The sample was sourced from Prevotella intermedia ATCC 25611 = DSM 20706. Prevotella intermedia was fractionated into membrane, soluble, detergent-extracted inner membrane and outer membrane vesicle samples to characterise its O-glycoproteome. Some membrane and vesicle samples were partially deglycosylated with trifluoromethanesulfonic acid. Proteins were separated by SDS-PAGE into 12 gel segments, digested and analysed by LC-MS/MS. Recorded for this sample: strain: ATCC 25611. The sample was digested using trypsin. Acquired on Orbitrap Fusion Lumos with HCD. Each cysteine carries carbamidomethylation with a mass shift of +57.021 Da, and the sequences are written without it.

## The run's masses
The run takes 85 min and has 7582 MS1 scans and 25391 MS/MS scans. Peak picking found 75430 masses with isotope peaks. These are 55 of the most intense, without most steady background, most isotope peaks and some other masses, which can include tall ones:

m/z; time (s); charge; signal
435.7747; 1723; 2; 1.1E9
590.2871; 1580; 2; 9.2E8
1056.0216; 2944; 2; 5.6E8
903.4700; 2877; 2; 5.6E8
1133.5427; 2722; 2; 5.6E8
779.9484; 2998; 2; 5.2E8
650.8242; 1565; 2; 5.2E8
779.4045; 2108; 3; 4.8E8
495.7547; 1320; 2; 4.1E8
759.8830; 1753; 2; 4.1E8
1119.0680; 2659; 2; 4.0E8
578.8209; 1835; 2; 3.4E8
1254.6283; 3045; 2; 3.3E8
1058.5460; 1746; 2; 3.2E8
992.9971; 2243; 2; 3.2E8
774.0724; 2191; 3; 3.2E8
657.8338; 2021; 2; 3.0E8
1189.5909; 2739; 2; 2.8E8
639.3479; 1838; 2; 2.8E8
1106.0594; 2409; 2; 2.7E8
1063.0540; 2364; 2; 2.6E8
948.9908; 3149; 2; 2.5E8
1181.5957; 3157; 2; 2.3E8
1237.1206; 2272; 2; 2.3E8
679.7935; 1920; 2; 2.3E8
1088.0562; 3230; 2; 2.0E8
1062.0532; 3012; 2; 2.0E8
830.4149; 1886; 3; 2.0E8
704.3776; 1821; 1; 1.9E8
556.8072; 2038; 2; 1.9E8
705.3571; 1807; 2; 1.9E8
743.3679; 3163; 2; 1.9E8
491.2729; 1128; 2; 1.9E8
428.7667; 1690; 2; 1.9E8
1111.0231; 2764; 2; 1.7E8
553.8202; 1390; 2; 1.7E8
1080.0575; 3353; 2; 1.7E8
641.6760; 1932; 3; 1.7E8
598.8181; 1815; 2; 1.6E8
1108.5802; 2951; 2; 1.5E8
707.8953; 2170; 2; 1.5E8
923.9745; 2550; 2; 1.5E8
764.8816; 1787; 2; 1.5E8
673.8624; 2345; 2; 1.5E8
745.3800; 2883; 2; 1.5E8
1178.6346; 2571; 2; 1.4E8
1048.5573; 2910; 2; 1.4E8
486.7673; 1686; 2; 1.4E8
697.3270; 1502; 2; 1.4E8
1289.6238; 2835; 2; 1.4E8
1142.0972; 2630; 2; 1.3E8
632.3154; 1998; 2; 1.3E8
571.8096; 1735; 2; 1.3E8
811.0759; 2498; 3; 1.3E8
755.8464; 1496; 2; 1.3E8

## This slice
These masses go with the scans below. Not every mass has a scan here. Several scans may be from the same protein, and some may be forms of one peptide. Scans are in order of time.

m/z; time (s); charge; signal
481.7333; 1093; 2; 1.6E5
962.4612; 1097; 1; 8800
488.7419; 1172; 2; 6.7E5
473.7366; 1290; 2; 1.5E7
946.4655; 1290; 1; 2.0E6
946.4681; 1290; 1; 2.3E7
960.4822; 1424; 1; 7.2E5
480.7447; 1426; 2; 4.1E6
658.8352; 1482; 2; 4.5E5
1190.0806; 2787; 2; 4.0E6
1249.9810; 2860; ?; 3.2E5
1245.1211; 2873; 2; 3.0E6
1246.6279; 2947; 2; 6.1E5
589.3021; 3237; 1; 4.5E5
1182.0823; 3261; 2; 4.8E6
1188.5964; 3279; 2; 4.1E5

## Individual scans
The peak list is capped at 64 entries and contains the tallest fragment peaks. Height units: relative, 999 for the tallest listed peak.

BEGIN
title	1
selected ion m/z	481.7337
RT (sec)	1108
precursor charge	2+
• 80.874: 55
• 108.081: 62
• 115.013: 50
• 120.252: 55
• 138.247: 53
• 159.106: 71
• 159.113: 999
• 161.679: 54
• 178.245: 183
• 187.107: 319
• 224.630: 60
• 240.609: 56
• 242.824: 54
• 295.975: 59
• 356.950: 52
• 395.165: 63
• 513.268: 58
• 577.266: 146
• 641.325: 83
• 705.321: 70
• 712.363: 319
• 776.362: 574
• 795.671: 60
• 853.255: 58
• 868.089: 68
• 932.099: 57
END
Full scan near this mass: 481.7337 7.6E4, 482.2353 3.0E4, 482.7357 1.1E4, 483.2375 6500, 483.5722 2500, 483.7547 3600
Fragment matches: 159.113 -> a2+; 776.362 -> y7+; 187.107 -> b2+; 712.363 -> y7-CH4SO+; 577.266 -> y5+; 641.325 -> y6-CH4SO+; 705.321 -> y6+; 513.268 -> y5-CH4SO+
Ranking:
1) SVAQEM(ox)GPK (confidence 90%)
Protein: 3-oxoacyl-[acyl-carrier-protein] reductase (fabG, A0A0H5BA35)

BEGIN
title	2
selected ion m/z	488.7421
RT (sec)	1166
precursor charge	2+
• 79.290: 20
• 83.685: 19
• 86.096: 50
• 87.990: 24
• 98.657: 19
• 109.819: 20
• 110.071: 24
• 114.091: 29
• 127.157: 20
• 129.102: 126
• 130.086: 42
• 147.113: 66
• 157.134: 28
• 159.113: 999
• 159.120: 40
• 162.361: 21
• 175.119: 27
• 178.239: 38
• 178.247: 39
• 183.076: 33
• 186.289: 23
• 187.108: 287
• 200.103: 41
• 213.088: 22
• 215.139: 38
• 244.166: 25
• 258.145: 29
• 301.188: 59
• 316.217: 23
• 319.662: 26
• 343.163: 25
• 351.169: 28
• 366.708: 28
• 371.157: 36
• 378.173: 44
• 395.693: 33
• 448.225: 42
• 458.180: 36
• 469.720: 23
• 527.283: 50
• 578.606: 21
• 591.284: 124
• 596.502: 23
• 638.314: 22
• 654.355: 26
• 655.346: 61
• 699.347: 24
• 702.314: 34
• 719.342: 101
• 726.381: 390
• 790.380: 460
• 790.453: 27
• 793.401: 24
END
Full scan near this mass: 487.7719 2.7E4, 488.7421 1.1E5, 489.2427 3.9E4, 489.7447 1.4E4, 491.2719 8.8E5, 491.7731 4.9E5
Against scan 1, this peptide measures about 14.02 Da heavier. Recurring here: scan 1's b2+. Moved by the same mass: that scan's y5+ to 591.284, y6+ to 719.342, y7+ to 790.380.
Fragment matches: 159.113 -> a2+; 790.380 -> y7+; 726.381 -> y7-CH4SO+; 187.108 -> b2+; 129.102 -> y1-H2O+; 591.284 -> y5+; 719.342 -> y6+; 147.113 -> y1+; 655.346 -> y6-CH4SO+; 301.188 -> y3+; 527.283 -> y5-CH4SO+; 130.086 -> y1-NH3+; 448.225 -> y4+; 200.103 -> internal AQ; 702.314 -> y6-NH3+; 395.693 -> y7++; 258.145 -> b3+; 351.169 -> y6-H2O++; 244.166 -> y2+; 343.163 -> internal AQE(me)
Ranking:
1) SVAQE(me)M(ox)GPK (confidence 90%)
Protein: 3-oxoacyl-[acyl-carrier-protein] reductase (fabG, A0A0H5BA35)

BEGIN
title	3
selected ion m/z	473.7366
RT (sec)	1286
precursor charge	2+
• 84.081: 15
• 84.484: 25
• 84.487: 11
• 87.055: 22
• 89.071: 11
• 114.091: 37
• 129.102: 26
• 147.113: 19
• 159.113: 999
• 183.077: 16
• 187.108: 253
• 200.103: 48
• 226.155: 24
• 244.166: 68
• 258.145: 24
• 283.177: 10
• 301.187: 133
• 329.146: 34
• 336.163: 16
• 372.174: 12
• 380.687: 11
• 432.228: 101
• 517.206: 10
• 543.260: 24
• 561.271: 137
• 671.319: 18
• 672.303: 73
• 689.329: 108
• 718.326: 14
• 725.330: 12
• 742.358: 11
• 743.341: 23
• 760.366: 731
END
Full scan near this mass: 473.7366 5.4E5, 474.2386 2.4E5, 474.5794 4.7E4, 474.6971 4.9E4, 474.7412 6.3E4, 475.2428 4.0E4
Compared with scan 1, the neutral mass is about 15.99 Da lighter. Recurring here: scan 1's b2+. Moved by the same mass: scan 1's y5+ to 561.271, y6+ to 689.329, y7+ to 760.366.
Fragment matches: 159.113 -> a2+; 760.366 -> y7+; 187.108 -> b2+; 561.271 -> y5+; 301.187 -> y3+; 689.329 -> y6+; 432.228 -> y4+; 672.303 -> y6-NH3+; 244.166 -> y2+; 200.103 -> internal AQ; 329.146 -> internal AQE; 129.102 -> y1-H2O+; 258.145 -> b3+; 543.260 -> y5-H2O+; 226.155 -> y2-H2O+; 743.341 -> y7-NH3+; 147.113 -> y1+; 671.319 -> y6-H2O+; 336.163 -> y6-H2O++; 84.081 -> imm K-NH3; 372.174 -> y7-NH3++; 380.687 -> y7++; 742.358 -> y7-H2O+; 283.177 -> y3-H2O+
Ranking:
1) SVAQEMGPK (confidence 99%)
Protein: 3-oxoacyl-[acyl-carrier-protein] reductase (fabG, A0A0H5BA35)

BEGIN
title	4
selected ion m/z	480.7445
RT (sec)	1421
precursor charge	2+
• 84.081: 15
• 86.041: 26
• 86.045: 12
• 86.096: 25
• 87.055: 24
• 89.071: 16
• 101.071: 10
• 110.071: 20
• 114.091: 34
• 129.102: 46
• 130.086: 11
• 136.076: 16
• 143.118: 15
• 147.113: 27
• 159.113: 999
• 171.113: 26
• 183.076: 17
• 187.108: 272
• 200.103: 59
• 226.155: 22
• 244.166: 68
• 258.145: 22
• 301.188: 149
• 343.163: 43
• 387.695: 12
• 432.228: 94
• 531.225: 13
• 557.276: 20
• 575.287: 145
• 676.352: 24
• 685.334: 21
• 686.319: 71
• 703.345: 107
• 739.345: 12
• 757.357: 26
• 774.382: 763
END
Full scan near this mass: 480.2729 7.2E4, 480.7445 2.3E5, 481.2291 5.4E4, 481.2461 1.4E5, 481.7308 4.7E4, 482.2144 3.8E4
Relative to scan 3, the neutral mass is about 14.02 Da heavier. The peaks in common include scan 3's b2+, b3+, y1+, y2+, y3+ and y4+. Shifted by that mass, divided by the ion's charge: that scan's y5+ to 575.287, y6+ to 703.345, y7+ to 774.382, y7++ to 387.695.
Fragment matches: 159.113 -> a2+; 774.382 -> y7+; 187.108 -> b2+; 301.188 -> y3+; 575.287 -> y5+; 703.345 -> y6+; 432.228 -> y4+; 686.319 -> y6-NH3+; 244.166 -> y2+; 200.103 -> internal AQ; 129.102 -> y1-H2O+; 343.163 -> internal AQE(me); 147.113 -> y1+; 171.113 -> internal VA; 757.357 -> y7-NH3+; 226.155 -> y2-H2O+; 258.145 -> b3+; 685.334 -> y6-H2O+; 557.276 -> y5-H2O+; 143.118 -> internal VA-CO; 84.081 -> imm K-NH3; 387.695 -> y7++; 130.086 -> y1-NH3+; 101.071 -> imm Q
Ranking:
1) SVAQE(me)MGPK (confidence 90%)
Protein: 3-oxoacyl-[acyl-carrier-protein] reductase (fabG, A0A0H5BA35)

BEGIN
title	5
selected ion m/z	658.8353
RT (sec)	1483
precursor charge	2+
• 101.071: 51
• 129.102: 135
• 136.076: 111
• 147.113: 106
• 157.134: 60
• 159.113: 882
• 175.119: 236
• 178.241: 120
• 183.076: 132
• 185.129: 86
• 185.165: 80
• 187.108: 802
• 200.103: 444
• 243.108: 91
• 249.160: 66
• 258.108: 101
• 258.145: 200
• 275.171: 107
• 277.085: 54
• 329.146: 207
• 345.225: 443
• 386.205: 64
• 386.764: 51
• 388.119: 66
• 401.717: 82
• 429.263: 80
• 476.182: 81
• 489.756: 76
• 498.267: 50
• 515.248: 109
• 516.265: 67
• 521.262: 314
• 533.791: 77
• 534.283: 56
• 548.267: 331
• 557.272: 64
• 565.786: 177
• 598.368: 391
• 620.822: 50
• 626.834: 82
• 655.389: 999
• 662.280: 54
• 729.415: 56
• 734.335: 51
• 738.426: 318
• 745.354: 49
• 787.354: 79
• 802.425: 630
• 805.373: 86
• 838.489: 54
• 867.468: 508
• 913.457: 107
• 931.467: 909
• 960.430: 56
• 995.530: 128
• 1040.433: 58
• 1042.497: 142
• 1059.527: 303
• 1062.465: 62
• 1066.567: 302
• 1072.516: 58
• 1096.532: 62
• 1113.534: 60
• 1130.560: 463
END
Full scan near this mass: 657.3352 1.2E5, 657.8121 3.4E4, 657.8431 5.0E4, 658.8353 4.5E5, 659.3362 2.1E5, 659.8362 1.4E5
Against scan 1, this peptide measures about 354.20 Da heavier. Recurring here: that scan's b2+. Shifted by that mass: scan 1's y5+ to 931.467 (y8+ here), y6+ to 1059.527 (y9+ here), y7+ to 1130.560 (y10+ here).
Fragment matches: 655.389 -> y6+; 931.467 -> y8+; 159.113 -> a2+; 187.108 -> b2+; 802.425 -> y7+; 867.468 -> y8-CH4SO+; 1130.560 -> y10+; 200.103 -> internal AQ; 345.225 -> y3+; 598.368 -> y5+; 738.426 -> y7-CH4SO+; 521.262 -> y9-H2O++; 1059.527 -> y9+; 1066.567 -> y10-CH4SO+; 175.119 -> y1+; 329.146 -> internal AQE; 258.145 -> b3+; 565.786 -> y10++; 1042.497 -> y9-NH3+; 995.530 -> y9-CH4SO+; 515.248 -> b5+; 913.457 -> y8-H2O+; 258.108 -> internal QE; 626.834 -> prec-CH4SO++; 401.717 -> y7++; 476.182 -> internal AQEM(ox); 557.272 -> y10-NH3++; 386.205 -> b4+; 1113.534 -> y10-NH3+; 277.085 -> internal EM(ox); 662.280 -> b6+; 101.071 -> imm Q
Ranking:
1) SVAQEM(ox)GPK(fo)GLR (confidence 90%)
Protein: 3-oxoacyl-[acyl-carrier-protein] reductase (fabG, A0A0H5BA35)

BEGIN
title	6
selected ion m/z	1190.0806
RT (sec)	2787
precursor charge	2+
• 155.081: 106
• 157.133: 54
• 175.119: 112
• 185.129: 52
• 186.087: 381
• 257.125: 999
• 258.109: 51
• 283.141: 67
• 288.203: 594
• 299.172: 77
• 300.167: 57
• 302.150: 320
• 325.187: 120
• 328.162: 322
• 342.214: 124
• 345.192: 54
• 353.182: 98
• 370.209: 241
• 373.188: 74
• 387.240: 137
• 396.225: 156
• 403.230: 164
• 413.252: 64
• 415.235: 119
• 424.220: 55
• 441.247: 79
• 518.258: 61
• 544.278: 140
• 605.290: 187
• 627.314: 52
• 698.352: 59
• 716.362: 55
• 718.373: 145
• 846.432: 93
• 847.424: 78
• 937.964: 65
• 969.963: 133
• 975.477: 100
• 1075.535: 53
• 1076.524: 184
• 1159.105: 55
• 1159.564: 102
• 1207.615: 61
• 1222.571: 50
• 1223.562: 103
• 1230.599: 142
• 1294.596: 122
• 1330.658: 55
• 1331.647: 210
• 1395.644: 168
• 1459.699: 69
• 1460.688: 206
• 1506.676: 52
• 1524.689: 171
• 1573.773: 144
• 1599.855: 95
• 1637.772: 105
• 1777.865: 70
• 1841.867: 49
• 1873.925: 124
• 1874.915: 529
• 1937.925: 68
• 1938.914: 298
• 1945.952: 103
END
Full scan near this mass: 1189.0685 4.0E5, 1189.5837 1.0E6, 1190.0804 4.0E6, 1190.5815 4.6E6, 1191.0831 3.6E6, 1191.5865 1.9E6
Fragment matches: 257.125 -> b3+; 288.203 -> y2+; 1874.915 -> y17-CH4SO+; 186.087 -> b2+; 302.150 -> internal PGF; 1938.914 -> y17+; 370.209 -> b4+; 1331.647 -> y12-CH4SO+; 1460.688 -> y13-CH4SO+; 605.290 -> y5+; 1076.524 -> y9+; 1524.689 -> y13+; 1395.644 -> y12+; 403.230 -> y3+; 718.373 -> y6+; 1573.773 -> y14-CH4SO+; 1230.599 -> y11-CH4SO+; 544.278 -> internal PGFIE; 969.963 -> y17++; 342.214 -> a4+; 1294.596 -> y11+; 415.235 -> internal PGFI; 175.119 -> y1+; 155.081 -> internal PG; 1637.772 -> y14+; 1223.562 -> y10+; 1945.952 -> y18-CH4SO+; 1159.564 -> y10-CH4SO+; 975.477 -> y8+; 353.182 -> b4-NH3+; 846.432 -> y7+; 441.247 -> b5+; 299.172 -> internal NAI; 373.188 -> internal APGF; 1777.865 -> y16-CH4SO+; 937.964 -> y17-CH4SO++; 413.252 -> a5+; 518.258 -> y4+; 424.220 -> b5-NH3+; 157.133 -> internal AI-CO; 185.129 -> internal AI; 1506.676 -> y13-H2O+; 258.109 -> internal Q(deam)Q; 1841.867 -> y16+
Ranking:
1) ANAIAPGFIETAM(ox)TQ(deam)QLSDDIR (confidence 85%)
2) ANAIAPGFIETAM(ox)TQQ(deam)LSDDIR (confidence 10%)
Protein: 3-oxoacyl-[acyl-carrier-protein] reductase (fabG, A0A0H5BA35)

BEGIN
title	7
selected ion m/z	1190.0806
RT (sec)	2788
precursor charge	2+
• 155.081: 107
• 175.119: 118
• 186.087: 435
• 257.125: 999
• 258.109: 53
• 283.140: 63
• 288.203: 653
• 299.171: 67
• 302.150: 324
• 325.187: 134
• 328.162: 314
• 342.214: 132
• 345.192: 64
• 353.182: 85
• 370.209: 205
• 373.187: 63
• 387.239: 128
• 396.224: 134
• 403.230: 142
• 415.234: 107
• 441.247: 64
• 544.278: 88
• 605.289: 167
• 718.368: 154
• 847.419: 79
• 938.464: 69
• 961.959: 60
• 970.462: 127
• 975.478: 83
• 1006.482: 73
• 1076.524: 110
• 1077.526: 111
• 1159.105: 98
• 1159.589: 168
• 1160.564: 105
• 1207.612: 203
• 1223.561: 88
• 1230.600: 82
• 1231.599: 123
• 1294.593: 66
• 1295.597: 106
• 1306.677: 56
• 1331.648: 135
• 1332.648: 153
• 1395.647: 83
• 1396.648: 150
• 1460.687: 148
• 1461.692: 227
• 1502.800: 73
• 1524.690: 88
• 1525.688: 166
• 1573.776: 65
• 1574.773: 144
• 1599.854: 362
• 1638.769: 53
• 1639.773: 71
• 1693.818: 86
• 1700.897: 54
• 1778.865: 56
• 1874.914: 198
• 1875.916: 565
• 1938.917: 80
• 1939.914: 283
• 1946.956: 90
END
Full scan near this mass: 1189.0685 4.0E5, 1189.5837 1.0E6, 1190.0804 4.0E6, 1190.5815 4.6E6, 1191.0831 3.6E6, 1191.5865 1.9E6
Same precursor as scan 6 and at about the same time. A modification may sit on another residue here, which would move the fragments between the two sites. Shared peaks include scan 6's y6+, y8+, y9+, y10+, y11+, y12+, y13+ and y17+.
Fragment matches: 257.125 -> b3+; 288.203 -> y2+; 186.087 -> b2+; 302.150 -> internal PGF; 1461.692 -> y13-CH4SO+ iso1; 370.209 -> b4+; 1874.914 -> y17-CH4SO+; 605.289 -> y5+; 718.368 -> y6+; 1332.648 -> y12-CH4SO+ iso1; 1460.687 -> y13-CH4SO+; 403.230 -> y3+; 1331.648 -> y12-CH4SO+; 342.214 -> a4+; 1231.599 -> y11-CH4SO+ iso1; 175.119 -> y1+; 1077.526 -> y9+ iso1; 1076.524 -> y9+; 415.234 -> internal PGFI; 1223.561 -> y10+; 1524.690 -> y13+; 544.278 -> internal PGFIE; 353.182 -> b4-NH3+; 975.478 -> y8+; 1395.647 -> y12+; 1230.600 -> y11-CH4SO+; 1938.917 -> y17+; 847.419 -> y7+; 299.171 -> internal NAI; 1294.593 -> y11+; 1573.776 -> y14-CH4SO+; 441.247 -> b5+; 373.187 -> internal APGF
Ranking:
1) ANAIAPGFIETAM(ox)TQQ(deam)LSDDIR (confidence 95%)
Protein: 3-oxoacyl-[acyl-carrier-protein] reductase (fabG, A0A0H5BA35)

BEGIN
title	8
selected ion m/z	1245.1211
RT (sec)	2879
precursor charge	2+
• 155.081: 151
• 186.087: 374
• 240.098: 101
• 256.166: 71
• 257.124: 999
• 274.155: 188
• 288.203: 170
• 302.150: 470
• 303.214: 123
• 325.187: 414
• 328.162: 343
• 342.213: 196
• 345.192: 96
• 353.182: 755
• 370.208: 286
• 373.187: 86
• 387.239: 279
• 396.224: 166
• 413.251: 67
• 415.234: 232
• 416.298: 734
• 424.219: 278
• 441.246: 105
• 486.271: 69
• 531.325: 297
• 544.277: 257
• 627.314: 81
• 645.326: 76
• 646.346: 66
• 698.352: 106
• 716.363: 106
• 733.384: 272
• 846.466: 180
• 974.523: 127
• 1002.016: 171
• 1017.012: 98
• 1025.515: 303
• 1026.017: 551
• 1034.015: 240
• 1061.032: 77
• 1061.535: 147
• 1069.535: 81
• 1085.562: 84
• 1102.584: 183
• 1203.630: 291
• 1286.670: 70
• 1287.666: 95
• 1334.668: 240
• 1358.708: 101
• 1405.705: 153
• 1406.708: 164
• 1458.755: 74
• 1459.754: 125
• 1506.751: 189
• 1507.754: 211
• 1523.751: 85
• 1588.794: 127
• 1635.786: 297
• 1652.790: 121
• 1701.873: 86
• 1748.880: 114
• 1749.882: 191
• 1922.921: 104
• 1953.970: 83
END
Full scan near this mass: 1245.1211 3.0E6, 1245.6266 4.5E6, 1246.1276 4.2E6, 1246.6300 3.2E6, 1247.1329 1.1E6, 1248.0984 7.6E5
Fragment matches: no assignments
Ranking: none found

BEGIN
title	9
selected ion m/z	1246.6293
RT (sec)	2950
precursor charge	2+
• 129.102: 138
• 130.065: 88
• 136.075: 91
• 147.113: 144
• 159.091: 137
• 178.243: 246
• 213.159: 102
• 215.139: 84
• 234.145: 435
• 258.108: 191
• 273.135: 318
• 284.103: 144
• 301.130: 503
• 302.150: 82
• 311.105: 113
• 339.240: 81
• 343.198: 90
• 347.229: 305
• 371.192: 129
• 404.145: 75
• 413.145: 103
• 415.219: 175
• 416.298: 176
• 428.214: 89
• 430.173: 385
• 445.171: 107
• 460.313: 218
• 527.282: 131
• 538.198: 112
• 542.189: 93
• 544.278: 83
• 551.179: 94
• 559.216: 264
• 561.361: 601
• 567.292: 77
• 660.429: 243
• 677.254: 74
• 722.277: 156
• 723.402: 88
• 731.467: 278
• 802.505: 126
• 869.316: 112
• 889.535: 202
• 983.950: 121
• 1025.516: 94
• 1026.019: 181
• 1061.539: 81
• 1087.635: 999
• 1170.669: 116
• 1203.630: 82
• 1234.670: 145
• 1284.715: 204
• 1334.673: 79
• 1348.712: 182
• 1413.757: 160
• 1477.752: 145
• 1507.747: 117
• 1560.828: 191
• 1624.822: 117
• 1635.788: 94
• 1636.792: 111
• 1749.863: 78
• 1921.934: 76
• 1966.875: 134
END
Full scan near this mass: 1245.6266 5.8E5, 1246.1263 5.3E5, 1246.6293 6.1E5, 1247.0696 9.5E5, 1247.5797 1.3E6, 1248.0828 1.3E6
Fragment matches: 258.108 -> b3+; 1026.019 -> y18++ iso1; 416.298 -> y3+; 147.113 -> y1+; 129.102 -> y1-H2O+; 371.192 -> b4+; 1636.792 -> y14+ iso1; 1025.516 -> y18++; 1635.788 -> y14+; 343.198 -> a4+; 1203.630 -> y10+; 1334.673 -> y11+
Ranking:
1) AN(deam)AIAPGFIETAMTQQLSDDIRK via the M+1 peak (confidence 65%)
Protein: 3-oxoacyl-[acyl-carrier-protein] reductase (fabG, A0A0H5BA35), if the peptide is right

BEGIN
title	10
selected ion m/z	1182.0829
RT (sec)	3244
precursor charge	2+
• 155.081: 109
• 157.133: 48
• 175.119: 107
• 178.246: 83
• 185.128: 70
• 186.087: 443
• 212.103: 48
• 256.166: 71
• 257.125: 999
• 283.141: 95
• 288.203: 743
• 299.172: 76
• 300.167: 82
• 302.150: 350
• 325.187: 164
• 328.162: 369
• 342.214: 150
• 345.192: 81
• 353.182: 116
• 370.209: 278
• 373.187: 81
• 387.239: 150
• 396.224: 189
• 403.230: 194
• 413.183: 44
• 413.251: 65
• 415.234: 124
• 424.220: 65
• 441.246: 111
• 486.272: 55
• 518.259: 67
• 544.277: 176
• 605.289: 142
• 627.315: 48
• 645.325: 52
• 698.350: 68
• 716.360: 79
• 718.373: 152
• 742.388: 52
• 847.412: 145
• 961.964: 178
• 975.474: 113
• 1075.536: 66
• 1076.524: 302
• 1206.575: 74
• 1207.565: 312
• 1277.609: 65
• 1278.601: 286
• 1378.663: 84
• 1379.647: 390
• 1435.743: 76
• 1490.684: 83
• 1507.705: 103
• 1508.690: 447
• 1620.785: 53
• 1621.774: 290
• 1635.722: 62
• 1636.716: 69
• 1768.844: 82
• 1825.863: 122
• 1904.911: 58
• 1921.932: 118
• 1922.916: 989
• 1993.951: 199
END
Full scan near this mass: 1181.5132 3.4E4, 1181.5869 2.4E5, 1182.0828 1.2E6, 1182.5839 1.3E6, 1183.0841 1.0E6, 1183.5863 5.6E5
Relative to scan 6, the neutral mass is about 16.00 Da lighter. The peaks in common include that scan's y1+, y2+, y3+, y4+, y5+, y6+, y8+ and y9+. Moved by the same mass: scan 6's y10+ to 1207.565, y11+ to 1278.601, y12+ to 1379.647, y13+ to 1508.690, y14+ to 1621.774.
Fragment matches: 257.125 -> b3+; 1922.916 -> y17+; 288.203 -> y2+; 1508.690 -> y13+; 186.087 -> b2+; 1379.647 -> y12+; 302.150 -> internal PGF; 1207.565 -> y10+; 1076.524 -> y9+; 1621.774 -> y14+; 1278.601 -> y11+; 370.209 -> b4+; 1993.951 -> y18+; 403.230 -> y3+; 961.964 -> y17++; 544.277 -> internal PGFIE; 718.373 -> y6+; 342.214 -> a4+; 847.412 -> y7+; 605.289 -> y5+; 415.234 -> internal PGFI; 1825.863 -> y16+; 353.182 -> b4-NH3+; 975.474 -> y8+; 441.246 -> b5+; 155.081 -> internal PG; 175.119 -> y1+; 1490.684 -> y13-H2O+; 1768.844 -> y15+; 373.187 -> internal APGF; 299.172 -> internal NAI; 256.166 -> internal AIA; 185.128 -> internal AI; 518.259 -> y4+; 413.251 -> a5+; 424.220 -> b5-NH3+; 1904.911 -> y17-H2O+; 742.388 -> b8+; 645.325 -> internal PGFIET; 157.133 -> internal AI-CO
Ranking:
1) ANAIAPGFIETAMTQQ(deam)LSDDIR (confidence 90%)
2) ANAIAPGFIETAMTQ(deam)QLSDDIR (confidence 5%)
Protein: 3-oxoacyl-[acyl-carrier-protein] reductase (fabG, A0A0H5BA35)

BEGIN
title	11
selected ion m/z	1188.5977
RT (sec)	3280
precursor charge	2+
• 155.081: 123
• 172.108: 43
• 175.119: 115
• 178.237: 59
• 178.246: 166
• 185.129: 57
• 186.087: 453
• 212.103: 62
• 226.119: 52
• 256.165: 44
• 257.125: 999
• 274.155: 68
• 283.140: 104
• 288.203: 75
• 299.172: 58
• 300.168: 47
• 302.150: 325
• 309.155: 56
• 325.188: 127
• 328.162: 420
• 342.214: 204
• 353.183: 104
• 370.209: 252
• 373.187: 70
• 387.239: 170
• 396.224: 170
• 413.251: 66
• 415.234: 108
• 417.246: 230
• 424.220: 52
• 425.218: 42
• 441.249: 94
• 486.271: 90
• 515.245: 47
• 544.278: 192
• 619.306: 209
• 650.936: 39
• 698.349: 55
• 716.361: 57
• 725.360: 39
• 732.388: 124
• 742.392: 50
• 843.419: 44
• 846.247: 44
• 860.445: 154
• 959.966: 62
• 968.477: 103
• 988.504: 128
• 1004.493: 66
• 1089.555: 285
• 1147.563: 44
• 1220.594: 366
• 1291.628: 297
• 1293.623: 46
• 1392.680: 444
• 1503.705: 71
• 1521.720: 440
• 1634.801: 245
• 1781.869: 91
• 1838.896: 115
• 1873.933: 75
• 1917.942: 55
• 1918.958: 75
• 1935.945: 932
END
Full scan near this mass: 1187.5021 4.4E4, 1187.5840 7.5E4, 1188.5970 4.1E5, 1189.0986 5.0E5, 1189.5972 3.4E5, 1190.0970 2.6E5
Fragment matches: no assignments
Ranking: unknown

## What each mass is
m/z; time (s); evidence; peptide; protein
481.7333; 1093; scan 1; SVAQEM(ox)GPK; fabG
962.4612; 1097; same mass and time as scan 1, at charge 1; SVAQEM(ox)GPK; fabG
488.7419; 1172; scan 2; SVAQE(me)M(ox)GPK; fabG
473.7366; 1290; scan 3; SVAQEMGPK; fabG
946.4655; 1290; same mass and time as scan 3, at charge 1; SVAQEMGPK; fabG
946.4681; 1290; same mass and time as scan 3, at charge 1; SVAQEMGPK; fabG
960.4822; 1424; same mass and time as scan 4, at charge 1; SVAQE(me)MGPK; fabG
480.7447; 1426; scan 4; SVAQE(me)MGPK; fabG
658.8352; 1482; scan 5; SVAQEM(ox)GPK(fo)GLR; fabG
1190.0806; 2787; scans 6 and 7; ANAIAPGFIETAM(ox)TQQ(deam)LSDDIR; fabG
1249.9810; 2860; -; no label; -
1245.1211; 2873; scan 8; no label; -
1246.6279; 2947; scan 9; AN(deam)AIAPGFIETAMTQQLSDDIRK via the M+1 peak (uncertain); fabG, if the peptide is right
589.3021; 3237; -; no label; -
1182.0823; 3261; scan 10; ANAIAPGFIETAMTQQ(deam)LSDDIR (site uncertain); fabG
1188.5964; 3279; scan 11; no label; -

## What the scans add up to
- Scans 1, 2, 3, 4, 5, 6, 7 and 10: 3 peptides of 3-oxoacyl-[acyl-carrier-protein] reductase (fabG, A0A0H5BA35). These scans cover residues 169-202 of its 248 residues. Scan 9 may belong here too.